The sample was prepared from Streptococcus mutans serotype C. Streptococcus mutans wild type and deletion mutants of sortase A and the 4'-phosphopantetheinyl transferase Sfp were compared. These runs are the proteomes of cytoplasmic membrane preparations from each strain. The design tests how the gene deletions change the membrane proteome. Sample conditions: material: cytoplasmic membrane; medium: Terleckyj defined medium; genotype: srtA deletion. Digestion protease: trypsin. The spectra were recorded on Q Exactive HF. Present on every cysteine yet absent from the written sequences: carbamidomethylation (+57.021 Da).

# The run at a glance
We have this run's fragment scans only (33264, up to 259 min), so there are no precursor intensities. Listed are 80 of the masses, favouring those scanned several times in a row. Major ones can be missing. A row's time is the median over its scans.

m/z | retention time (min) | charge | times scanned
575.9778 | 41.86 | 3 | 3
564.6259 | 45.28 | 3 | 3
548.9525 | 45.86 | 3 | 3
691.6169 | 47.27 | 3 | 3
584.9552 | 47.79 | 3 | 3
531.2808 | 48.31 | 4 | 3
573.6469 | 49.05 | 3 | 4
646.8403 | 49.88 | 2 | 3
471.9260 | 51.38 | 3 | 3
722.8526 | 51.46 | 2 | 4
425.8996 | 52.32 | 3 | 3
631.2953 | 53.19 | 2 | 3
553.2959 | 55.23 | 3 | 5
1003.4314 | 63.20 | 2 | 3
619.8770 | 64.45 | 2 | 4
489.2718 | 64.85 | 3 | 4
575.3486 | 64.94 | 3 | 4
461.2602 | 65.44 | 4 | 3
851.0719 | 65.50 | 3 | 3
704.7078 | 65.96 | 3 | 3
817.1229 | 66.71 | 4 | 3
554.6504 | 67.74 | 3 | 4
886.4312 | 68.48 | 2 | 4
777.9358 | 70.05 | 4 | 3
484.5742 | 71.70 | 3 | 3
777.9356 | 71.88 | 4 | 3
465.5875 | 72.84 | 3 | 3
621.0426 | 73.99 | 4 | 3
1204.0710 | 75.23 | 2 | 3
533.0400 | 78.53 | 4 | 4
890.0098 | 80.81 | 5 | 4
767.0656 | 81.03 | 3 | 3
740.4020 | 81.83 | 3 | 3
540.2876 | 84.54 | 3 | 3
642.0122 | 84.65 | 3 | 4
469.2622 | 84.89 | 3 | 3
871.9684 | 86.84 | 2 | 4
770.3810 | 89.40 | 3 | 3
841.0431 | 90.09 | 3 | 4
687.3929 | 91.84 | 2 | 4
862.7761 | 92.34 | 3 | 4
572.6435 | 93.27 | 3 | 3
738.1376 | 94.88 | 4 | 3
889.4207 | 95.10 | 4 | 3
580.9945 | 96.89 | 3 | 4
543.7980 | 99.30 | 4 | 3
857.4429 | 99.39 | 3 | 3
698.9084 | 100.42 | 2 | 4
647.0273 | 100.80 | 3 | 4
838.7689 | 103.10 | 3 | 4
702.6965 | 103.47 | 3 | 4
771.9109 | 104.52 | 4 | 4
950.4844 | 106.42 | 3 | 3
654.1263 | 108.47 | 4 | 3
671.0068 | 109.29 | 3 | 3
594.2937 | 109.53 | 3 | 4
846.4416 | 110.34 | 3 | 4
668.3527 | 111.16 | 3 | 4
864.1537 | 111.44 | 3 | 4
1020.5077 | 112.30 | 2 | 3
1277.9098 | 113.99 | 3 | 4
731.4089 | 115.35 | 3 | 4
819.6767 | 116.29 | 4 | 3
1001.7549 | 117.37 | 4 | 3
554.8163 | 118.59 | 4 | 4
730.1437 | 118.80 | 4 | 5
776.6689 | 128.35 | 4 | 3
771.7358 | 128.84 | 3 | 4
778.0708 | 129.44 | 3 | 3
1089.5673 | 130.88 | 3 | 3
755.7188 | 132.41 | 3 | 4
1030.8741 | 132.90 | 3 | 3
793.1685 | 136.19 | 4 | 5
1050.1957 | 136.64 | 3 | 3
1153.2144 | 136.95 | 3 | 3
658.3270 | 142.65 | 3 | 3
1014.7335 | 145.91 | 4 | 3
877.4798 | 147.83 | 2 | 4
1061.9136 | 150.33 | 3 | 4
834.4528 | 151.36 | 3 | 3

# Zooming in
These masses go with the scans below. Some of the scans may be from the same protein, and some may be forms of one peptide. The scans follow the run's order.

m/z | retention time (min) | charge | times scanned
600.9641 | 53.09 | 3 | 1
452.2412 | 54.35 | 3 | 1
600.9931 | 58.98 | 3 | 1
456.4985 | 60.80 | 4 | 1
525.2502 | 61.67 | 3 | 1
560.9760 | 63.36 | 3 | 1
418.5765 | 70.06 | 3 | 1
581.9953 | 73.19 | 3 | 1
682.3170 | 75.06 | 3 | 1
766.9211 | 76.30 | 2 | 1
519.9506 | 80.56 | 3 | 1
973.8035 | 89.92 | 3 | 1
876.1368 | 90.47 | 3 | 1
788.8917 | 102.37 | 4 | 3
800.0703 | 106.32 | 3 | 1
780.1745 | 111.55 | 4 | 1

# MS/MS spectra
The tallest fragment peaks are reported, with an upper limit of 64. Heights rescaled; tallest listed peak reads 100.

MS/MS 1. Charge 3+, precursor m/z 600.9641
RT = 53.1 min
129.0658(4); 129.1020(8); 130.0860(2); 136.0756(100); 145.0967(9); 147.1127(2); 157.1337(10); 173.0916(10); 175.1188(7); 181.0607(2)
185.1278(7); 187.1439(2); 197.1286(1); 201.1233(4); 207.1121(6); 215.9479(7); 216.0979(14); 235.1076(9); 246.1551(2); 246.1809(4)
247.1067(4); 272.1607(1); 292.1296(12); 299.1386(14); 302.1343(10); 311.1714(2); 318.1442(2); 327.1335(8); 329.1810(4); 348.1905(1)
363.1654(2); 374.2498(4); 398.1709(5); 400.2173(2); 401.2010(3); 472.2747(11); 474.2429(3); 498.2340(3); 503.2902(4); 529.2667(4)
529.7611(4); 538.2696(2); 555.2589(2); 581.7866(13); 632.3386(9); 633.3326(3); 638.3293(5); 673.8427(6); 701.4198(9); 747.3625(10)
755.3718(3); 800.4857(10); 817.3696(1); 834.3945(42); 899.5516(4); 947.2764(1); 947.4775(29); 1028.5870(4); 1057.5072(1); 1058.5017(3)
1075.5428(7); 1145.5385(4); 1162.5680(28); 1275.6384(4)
Plausible peptides: {"GAYYAISQLSDEEKAR": 0.99}
Fragment ions: [(175.1188, "y1"), (246.1551, "y2"), (374.2498, "y3"), (503.2902, "y4"), (632.3386, "y5"), (747.3625, "y6"), (834.3945, "y7"), (947.4775, "y8"), (474.2429, "y8^2+"), (1075.5428, "y9"), (538.2696, "y9^2+"), (1162.5680, "y10"), (581.7866, "y10^2+"), (1275.6384, "y11"), (638.3293, "y11^2+"), (673.8427, "y12^2+"), (755.3718, "y13^2+"), (129.0658, "b2"), (292.1296, "b3"), (817.3696, "y7-NH3"), (1058.5017, "y9-NH3"), (529.2667, "y9-H2O^2+"), (529.7611, "y9-NH3^2+"), (1145.5385, "y10-NH3"), (157.1337, "int. AI-CO"), (185.1278, "int. AI"), (201.1233, "int. IS"), (207.1121, "int. AY-CO"), (216.0979, "int. SQ"), (235.1076, "int. AY"), (272.1607, "int. AIS"), (299.1386, "int. YY-CO"), (311.1714, "int. ISQ-H2O"), (327.1335, "int. YY"), (329.1810, "int. ISQ"), (348.1905, "int. YAI"), (398.1709, "int. AYY"), (400.2173, "int. AISQ"), (136.0756, "immonium Y")]

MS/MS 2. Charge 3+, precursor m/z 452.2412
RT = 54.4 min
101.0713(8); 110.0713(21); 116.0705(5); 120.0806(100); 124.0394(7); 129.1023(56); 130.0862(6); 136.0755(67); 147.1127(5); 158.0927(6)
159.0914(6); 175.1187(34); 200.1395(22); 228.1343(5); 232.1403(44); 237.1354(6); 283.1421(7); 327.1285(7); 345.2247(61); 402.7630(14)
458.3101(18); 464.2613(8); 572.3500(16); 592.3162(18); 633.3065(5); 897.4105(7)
Plausible peptides: none found

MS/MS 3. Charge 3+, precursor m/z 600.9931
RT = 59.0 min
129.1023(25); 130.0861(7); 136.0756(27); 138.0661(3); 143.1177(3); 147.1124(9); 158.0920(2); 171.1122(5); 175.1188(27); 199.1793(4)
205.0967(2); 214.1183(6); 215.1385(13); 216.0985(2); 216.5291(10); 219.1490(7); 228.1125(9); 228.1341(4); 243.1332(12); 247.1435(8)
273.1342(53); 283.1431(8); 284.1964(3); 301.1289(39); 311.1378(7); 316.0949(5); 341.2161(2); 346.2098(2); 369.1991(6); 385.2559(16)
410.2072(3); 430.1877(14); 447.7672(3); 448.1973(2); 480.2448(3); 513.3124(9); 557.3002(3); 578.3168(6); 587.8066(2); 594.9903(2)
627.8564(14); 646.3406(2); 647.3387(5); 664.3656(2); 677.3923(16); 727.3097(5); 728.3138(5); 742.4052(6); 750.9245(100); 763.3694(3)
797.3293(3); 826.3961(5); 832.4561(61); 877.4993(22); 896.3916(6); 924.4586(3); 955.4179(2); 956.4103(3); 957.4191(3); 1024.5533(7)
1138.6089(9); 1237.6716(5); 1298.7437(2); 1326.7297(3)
Plausible peptides: {"HYFVVNFPQRPGALR": 0.99}
Fragment ions: [(175.1188, "y1"), (513.3124, "y5"), (447.7672, "y8^2+"), (578.3168, "y10^2+"), (627.8564, "y11^2+"), (677.3923, "y12^2+"), (750.9245, "y13^2+"), (832.4561, "y14^2+"), (301.1289, "b2"), (448.1973, "b3"), (646.3406, "b5"), (158.0920, "y1-NH3"), (877.4993, "y8-NH3"), (1138.6089, "y10-NH3"), (1237.6716, "y11-NH3"), (742.4052, "y13-NH3^2+"), (430.1877, "b3-H2O"), (273.1342, "a2"), (594.9903, "precursor-H2O^3+"), (214.1183, "int. VN"), (219.1490, "int. FV-CO"), (247.1435, "int. FV"), (283.1431, "int. YF-CO"), (311.1378, "int. YF"), (346.2098, "int. FVV"), (410.2072, "int. YFV"), (136.0756, "immonium Y")]

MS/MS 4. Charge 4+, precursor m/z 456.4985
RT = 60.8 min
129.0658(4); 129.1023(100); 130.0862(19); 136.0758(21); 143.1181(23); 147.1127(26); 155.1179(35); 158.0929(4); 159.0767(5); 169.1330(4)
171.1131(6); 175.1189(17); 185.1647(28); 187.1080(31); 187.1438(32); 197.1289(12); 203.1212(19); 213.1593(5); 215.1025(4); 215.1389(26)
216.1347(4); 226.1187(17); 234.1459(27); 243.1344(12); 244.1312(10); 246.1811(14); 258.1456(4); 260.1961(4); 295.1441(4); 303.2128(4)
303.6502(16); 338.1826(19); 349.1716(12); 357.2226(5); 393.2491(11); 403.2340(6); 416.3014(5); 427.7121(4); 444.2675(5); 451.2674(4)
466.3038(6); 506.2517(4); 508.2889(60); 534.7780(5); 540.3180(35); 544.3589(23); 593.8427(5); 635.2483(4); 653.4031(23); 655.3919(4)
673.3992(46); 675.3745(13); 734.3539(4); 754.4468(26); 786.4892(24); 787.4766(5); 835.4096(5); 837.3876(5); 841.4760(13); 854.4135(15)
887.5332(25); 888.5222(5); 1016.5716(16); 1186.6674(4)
Plausible peptides: {"VMDKYGIETLEQLRK": 0.99}
Fragment ions: [(147.1127, "y1"), (303.2128, "y2"), (416.3014, "y3"), (544.3589, "y4"), (673.3992, "y5"), (786.4892, "y6"), (887.5332, "y7"), (444.2675, "y7^2+"), (1016.5716, "y8"), (1186.6674, "y10"), (593.8427, "y10^2+"), (675.3745, "y11^2+"), (129.1023, "y1-H2O"), (130.0862, "y1-NH3"), (655.3919, "y5-H2O"), (203.1212, "a2"), (136.0758, "immonium Y")]

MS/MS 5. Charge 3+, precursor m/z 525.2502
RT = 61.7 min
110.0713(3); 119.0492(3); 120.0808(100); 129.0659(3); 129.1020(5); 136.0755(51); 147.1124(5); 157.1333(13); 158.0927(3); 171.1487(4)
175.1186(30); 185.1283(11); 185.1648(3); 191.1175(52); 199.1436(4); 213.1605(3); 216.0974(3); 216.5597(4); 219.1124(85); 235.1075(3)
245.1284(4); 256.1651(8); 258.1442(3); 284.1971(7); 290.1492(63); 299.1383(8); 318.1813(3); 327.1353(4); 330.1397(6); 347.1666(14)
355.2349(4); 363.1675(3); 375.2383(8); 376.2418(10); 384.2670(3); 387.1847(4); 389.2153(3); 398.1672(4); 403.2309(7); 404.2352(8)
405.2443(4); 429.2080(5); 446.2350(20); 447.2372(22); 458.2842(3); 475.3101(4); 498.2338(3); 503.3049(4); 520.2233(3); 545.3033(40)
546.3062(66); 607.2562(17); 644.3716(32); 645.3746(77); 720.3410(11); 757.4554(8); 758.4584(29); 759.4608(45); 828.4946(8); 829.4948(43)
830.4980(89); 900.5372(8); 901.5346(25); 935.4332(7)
Against scan 1, the neutral mass is about 227.14 Da lighter. The peaks in common include scan 1's b2. Moved by the same mass: that scan's y3 to 147.1124 (y1 here), y6 to 520.2233 (y4 here), y7 to 607.2562 (y5 here), y8 to 720.3410 (y6 here), y10 to 935.4332 (y8 here).
Plausible peptides: {"GAYYAISQLSDEEK": 0.90}
Fragment ions: [(147.1124, "y1"), (520.2233, "y4"), (607.2562, "y5"), (720.3410, "y6"), (935.4332, "y8"), (129.0659, "b2"), (129.1020, "y1-H2O"), (258.1442, "y2-H2O"), (387.1847, "y3-H2O"), (136.0755, "immonium Y")]
Probable co-eluting peptide: FAALVVVGDR/2 at m/z 523.80, with y1 175.1186, b2 219.1124, b3 290.1492, y3 347.1666, b4 403.2309, y4 446.2350, y5 545.3033, y6 644.3716, b8 757.4554, y8 828.4946

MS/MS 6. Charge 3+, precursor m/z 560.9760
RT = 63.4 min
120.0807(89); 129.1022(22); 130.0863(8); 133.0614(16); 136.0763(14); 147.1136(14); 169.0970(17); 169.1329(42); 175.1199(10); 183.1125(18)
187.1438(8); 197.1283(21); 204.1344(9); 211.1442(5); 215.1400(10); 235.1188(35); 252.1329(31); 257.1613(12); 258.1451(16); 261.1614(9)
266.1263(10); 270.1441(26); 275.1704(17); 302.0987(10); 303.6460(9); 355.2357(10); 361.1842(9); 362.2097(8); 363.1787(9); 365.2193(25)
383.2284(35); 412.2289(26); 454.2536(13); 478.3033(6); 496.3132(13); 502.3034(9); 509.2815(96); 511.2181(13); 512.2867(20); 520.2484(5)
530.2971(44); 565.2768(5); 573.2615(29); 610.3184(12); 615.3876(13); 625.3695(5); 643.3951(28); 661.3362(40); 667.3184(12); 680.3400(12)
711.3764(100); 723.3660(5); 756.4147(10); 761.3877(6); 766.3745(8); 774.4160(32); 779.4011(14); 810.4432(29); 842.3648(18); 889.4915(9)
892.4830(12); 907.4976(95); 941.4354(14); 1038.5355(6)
Plausible peptides: {"IPATIFMPVTTPHQK": 0.99}
Fragment ions: [(147.1136, "y1"), (275.1704, "y2"), (412.2289, "y3"), (509.2815, "y4"), (711.3764, "y6"), (810.4432, "y7"), (907.4976, "y8"), (454.2536, "y8^2+"), (1038.5355, "y9"), (211.1442, "b2"), (383.2284, "b4"), (496.3132, "b5"), (774.4160, "b7"), (129.1022, "y1-H2O"), (130.0863, "y1-NH3"), (257.1613, "y2-H2O"), (258.1451, "y2-NH3"), (889.4915, "y8-H2O"), (365.2193, "b4-H2O"), (478.3033, "b5-H2O"), (625.3695, "b6-H2O"), (756.4147, "b7-H2O"), (355.2357, "a4"), (169.0970, "int. PA"), (169.1329, "int. PV-CO"), (187.1438, "int. TI-CO"), (197.1283, "int. PV"), (215.1400, "int. TI"), (235.1188, "int. PH"), (252.1329, "int. PAT-H2O"), (261.1614, "int. IF"), (266.1263, "int. HQ"), (270.1441, "int. PAT"), (363.1787, "int. PHQ"), (530.2971, "int. PATIF"), (661.3362, "int. PATIFM"), (120.0807, "immonium F")]

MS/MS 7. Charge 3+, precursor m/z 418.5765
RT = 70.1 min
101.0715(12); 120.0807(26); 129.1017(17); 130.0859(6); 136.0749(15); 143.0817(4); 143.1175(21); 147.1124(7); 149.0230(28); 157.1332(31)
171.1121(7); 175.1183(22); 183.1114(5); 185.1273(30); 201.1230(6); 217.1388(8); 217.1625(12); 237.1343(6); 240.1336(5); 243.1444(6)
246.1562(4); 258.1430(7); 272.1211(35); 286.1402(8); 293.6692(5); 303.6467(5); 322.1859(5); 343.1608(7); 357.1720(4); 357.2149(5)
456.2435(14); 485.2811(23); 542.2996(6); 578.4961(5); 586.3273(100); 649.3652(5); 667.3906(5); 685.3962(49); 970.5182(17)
Plausible peptides: not identified

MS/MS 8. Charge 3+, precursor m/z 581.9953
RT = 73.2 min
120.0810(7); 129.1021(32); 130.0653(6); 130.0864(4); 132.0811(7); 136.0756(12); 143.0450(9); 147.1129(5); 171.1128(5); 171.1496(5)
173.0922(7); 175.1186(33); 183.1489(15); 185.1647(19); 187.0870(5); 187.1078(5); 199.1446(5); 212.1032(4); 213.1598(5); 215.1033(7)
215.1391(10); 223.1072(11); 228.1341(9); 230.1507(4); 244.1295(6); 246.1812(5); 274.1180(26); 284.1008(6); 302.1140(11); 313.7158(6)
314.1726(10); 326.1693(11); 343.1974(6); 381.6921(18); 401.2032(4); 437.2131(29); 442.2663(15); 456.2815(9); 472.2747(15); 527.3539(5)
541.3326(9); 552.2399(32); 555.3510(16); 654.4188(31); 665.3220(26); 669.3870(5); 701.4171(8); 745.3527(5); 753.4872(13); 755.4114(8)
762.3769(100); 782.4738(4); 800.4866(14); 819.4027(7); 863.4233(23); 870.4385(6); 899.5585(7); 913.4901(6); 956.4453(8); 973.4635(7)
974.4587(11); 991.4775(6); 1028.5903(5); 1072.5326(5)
Plausible peptides: {"VLKDVVVQTPLDFDR": 0.99}
Fragment ions: [(175.1186, "y1"), (437.2131, "y3"), (552.2399, "y4"), (665.3220, "y5"), (762.3769, "y6"), (381.6921, "y6^2+"), (863.4233, "y7"), (991.4775, "y8"), (213.1598, "b2"), (456.2815, "b4"), (555.3510, "b5"), (654.4188, "b6"), (753.4872, "b7"), (745.3527, "y6-NH3"), (973.4635, "y8-H2O"), (974.4587, "y8-NH3"), (1072.5326, "y9-H2O"), (185.1647, "a2"), (527.3539, "a5"), (171.1496, "int. VV-CO"), (187.1078, "int. DV-CO"), (199.1446, "int. VV"), (215.1033, "int. DV"), (228.1341, "int. VQ"), (244.1295, "int. KD"), (314.1726, "int. DVV"), (326.1693, "int. PLD"), (343.1974, "int. KDV"), (442.2663, "int. KDVV"), (120.0810, "immonium F")]
Probable co-eluting peptide: DWEITAEVVTKPEVK/3 at m/z 581.98, with y1 147.1129, y2 246.1812, b2 302.1140, y4 472.2747, y6 701.4171, y7 800.4866, y8 899.5585, y9 1028.5903

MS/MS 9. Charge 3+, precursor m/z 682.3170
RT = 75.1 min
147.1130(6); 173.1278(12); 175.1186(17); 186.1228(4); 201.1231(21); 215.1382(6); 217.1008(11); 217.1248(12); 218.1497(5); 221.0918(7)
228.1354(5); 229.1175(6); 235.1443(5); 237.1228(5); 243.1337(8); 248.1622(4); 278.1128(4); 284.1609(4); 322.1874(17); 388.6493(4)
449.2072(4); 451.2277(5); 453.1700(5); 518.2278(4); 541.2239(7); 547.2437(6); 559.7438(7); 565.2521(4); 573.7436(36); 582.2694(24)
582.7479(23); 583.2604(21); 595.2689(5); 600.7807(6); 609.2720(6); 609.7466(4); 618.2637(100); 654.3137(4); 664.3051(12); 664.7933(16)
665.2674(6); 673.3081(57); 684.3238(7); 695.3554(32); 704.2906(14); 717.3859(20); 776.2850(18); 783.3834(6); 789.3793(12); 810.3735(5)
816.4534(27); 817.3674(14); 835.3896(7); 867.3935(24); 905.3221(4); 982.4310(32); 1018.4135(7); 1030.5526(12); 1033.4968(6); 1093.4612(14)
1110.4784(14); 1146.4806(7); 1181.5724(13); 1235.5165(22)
Plausible peptides: no reliable match

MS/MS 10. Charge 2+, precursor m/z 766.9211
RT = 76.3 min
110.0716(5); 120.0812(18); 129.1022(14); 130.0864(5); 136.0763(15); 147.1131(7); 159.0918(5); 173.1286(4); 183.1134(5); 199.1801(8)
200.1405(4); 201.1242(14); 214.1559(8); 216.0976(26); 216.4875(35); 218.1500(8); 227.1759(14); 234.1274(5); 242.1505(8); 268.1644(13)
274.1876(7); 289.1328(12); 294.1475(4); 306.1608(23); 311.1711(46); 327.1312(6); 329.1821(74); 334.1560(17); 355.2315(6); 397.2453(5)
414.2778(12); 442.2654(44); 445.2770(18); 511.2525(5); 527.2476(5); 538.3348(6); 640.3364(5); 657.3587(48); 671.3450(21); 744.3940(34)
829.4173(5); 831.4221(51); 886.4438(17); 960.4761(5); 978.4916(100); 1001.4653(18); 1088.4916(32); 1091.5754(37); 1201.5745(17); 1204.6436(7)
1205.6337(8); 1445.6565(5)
Plausible peptides: {"LSQLIFSSPDNLAK": 0.99}
Fragment ions: [(147.1131, "y1"), (218.1500, "y2"), (445.2770, "y4"), (657.3587, "y6"), (744.3940, "y7"), (831.4221, "y8"), (978.4916, "y9"), (1091.5754, "y10"), (201.1242, "b2"), (329.1821, "b3"), (442.2654, "b4"), (129.1022, "y1-H2O"), (130.0864, "y1-NH3"), (200.1405, "y2-H2O"), (640.3364, "y6-NH3"), (960.4761, "y9-H2O"), (183.1134, "b2-H2O"), (311.1711, "b3-H2O"), (173.1286, "a2"), (199.1801, "int. LI-CO"), (214.1559, "int. QL-CO"), (216.0976, "int. SQ"), (227.1759, "int. LI"), (242.1505, "int. QL"), (327.1312, "int. PDN"), (355.2315, "int. QLI"), (511.2525, "int. PDNLA"), (120.0812, "immonium F")]

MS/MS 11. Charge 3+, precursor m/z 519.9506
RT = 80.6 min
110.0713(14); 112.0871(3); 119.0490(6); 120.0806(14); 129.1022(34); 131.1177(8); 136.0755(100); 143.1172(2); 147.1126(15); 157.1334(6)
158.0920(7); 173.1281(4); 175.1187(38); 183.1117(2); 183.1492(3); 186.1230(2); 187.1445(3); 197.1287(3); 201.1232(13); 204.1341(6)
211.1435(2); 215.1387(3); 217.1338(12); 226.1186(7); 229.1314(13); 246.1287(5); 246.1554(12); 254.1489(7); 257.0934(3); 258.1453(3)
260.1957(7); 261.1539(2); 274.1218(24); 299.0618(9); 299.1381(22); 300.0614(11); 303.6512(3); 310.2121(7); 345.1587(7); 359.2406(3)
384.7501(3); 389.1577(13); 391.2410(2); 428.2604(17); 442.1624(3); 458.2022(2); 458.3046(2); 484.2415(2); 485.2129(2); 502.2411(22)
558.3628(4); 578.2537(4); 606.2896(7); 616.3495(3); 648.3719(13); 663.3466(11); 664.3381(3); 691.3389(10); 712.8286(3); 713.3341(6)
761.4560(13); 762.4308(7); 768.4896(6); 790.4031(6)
Plausible peptides: {"YYDLNKLGSIMIK": 0.99}
Fragment ions: [(147.1126, "y1"), (260.1957, "y2"), (391.2410, "y3"), (648.3719, "y6"), (761.4560, "y7"), (616.3495, "y11^2+"), (442.1624, "b3"), (484.2415, "b8^2+"), (129.1022, "y1-H2O"), (299.1381, "a2"), (258.1453, "int. LGS"), (136.0755, "immonium Y")]

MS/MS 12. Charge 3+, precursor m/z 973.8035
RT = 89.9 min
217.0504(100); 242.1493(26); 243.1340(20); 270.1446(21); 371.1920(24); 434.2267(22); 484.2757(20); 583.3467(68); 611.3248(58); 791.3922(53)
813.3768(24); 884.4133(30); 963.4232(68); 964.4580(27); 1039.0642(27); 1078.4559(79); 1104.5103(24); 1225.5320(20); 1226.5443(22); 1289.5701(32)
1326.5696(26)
Plausible peptides: unassigned
Seems to contain ions of: GALELVIKPYDTYQTFDGDGQATSAEK/3 at m/z 973.14, with b3 242.1493, b4 371.1920, y4 434.2267, b5 484.2757, b6 583.3467, y8 791.3922, y12 1225.5320

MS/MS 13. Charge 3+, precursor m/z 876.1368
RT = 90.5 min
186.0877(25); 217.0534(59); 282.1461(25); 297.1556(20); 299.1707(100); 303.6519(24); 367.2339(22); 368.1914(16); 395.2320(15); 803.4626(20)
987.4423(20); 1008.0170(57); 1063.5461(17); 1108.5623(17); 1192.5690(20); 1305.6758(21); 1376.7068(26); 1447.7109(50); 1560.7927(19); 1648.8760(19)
Plausible peptides: {"QGIIAEPAGAASIAALEEMKDDIKGK": 0.90}
Fragment ions: [(803.4626, "y7"), (1063.5461, "y9"), (1305.6758, "y11"), (1376.7068, "y12"), (1008.0170, "y20^2+"), (186.0877, "b2"), (299.1707, "b3"), (282.1461, "b3-NH3"), (395.2320, "b4-NH3"), (297.1556, "int. PAGA"), (368.1914, "int. PAGAA")]

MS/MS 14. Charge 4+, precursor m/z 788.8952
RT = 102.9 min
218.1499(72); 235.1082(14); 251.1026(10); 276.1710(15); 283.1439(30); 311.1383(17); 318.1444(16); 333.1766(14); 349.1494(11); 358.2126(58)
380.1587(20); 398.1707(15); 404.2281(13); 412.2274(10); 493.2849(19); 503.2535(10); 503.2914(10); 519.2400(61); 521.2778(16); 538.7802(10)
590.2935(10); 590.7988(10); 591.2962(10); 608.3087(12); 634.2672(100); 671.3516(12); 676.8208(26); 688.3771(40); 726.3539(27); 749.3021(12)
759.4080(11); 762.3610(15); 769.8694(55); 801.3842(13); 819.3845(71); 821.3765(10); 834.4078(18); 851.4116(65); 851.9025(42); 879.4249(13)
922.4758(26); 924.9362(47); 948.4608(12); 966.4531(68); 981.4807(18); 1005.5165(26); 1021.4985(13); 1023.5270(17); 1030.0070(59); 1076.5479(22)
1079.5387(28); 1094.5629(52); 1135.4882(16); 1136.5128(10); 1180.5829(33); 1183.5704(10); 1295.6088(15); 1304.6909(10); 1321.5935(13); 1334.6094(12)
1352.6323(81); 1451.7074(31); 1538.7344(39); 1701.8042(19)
Plausible peptides: unassigned

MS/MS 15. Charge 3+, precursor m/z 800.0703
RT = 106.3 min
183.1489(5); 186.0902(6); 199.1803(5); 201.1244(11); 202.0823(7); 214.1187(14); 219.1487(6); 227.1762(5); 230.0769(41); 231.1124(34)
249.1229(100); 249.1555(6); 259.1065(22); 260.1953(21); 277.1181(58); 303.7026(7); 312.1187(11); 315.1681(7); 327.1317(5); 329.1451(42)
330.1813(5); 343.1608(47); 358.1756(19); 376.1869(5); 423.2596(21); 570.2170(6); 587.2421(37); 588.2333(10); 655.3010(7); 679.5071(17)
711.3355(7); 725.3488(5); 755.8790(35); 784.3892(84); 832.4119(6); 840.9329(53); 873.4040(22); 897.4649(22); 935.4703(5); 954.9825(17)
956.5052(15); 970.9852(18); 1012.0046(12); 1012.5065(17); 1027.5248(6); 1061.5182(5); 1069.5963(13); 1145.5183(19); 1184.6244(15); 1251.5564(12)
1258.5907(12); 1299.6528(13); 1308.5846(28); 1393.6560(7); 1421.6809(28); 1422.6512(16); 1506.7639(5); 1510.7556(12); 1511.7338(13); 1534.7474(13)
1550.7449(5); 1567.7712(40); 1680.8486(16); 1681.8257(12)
Plausible peptides: {"EFVNDILGPNDDITRFEYIK": 0.99}
Fragment ions: [(260.1953, "y2"), (423.2596, "y3"), (956.5052, "y7"), (1069.5963, "y8"), (1184.6244, "y9"), (1299.6528, "y10"), (1510.7556, "y12"), (755.8790, "y12^2+"), (1567.7712, "y13"), (784.3892, "y13^2+"), (1680.8486, "y14"), (840.9329, "y14^2+"), (897.4649, "y15^2+"), (954.9825, "y16^2+"), (1012.0046, "y17^2+"), (277.1181, "b2"), (376.1869, "b3"), (1550.7449, "y13-NH3"), (832.4119, "y14-NH3^2+"), (259.1065, "b2-H2O"), (358.1756, "b3-H2O"), (587.2421, "b5-H2O"), (588.2333, "b5-NH3"), (1681.8257, "b15-H2O"), (249.1229, "a2"), (199.1803, "int. IL-CO"), (202.0823, "int. ND-CO"), (214.1187, "int. VN"), (227.1762, "int. IL"), (230.0769, "int. ND"), (329.1451, "int. VND"), (343.1608, "int. NDI"), (1012.5065, "y17^2+ isotope")]

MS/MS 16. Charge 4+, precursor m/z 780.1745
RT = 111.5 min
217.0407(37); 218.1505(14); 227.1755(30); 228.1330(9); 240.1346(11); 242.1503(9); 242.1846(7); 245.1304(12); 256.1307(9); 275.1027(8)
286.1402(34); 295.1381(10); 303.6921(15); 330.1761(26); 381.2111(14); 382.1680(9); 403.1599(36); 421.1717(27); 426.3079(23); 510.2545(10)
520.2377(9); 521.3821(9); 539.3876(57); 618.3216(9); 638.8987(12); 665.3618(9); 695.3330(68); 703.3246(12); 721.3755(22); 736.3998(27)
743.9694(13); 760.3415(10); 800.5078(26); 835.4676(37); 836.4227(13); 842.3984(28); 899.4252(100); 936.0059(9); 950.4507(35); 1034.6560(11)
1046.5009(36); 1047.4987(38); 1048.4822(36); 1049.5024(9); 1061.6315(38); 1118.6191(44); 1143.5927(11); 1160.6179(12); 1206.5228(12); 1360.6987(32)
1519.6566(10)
Plausible peptides: {"LALKLPGLDLKNPIIPASGCFGFGQEYAK": 0.99}
Fragment ions: [(218.1505, "y2"), (381.2111, "y3"), (510.2545, "y4"), (695.3330, "y6"), (842.3984, "y7"), (899.4252, "y8"), (1046.5009, "y9"), (1206.5228, "y10"), (426.3079, "b4"), (539.3876, "b5"), (1034.6560, "b10"), (638.8987, "b12^2+"), (743.9694, "b14^2+"), (800.5078, "b15^2+"), (521.3821, "b5-H2O"), (256.1307, "int. PAS"), (286.1402, "int. GLD"), (403.1599, "int. QEY-H2O"), (421.1717, "int. QEY"), (1047.4987, "y9 isotope")]

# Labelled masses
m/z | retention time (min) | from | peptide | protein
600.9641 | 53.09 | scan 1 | GAYYAISQLSDEEKAR | ilvA
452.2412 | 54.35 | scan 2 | unknown | -
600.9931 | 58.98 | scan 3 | HYFVVNFPQRPGALR | ilvA
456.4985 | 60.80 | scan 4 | VMDKYGIETLEQLRK | pyrD
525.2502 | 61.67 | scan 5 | GAYYAISQLSDEEK | ilvA
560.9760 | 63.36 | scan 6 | IPATIFMPVTTPHQK | ilvA
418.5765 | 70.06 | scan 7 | unknown | -
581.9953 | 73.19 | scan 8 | VLKDVVVQTPLDFDR | ilvA
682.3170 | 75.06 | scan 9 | unknown | -
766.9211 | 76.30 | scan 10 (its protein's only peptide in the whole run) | LSQLIFSSPDNLAK | coaE (rests on one peptide)
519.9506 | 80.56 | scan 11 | YYDLNKLGSIMIK | pyrD
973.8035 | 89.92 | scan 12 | unknown | -
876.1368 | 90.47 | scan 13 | QGIIAEPAGAASIAALEEMKDDIKGK | ilvA
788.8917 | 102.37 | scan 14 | unknown | -
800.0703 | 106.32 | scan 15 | EFVNDILGPNDDITRFEYIK | ilvA
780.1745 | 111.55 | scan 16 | LALKLPGLDLKNPIIPASGCFGFGQEYAK | pyrD

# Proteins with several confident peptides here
- Scans 1, 3, 5, 6, 8, 13 and 15: 7 peptides of L-threonine dehydratase (ilvA, A0AAX1K1M0). These scans cover residues 13-27, 54-69, 92-106, 277-302 and 333-367 of its 416 residues.
- Scans 4, 11 and 16: 3 peptides of Dihydroorotate dehydrogenase (pyrD, A0AAX1K3T9). These scans cover residues 5-46 and 290-304 of its 309 residues.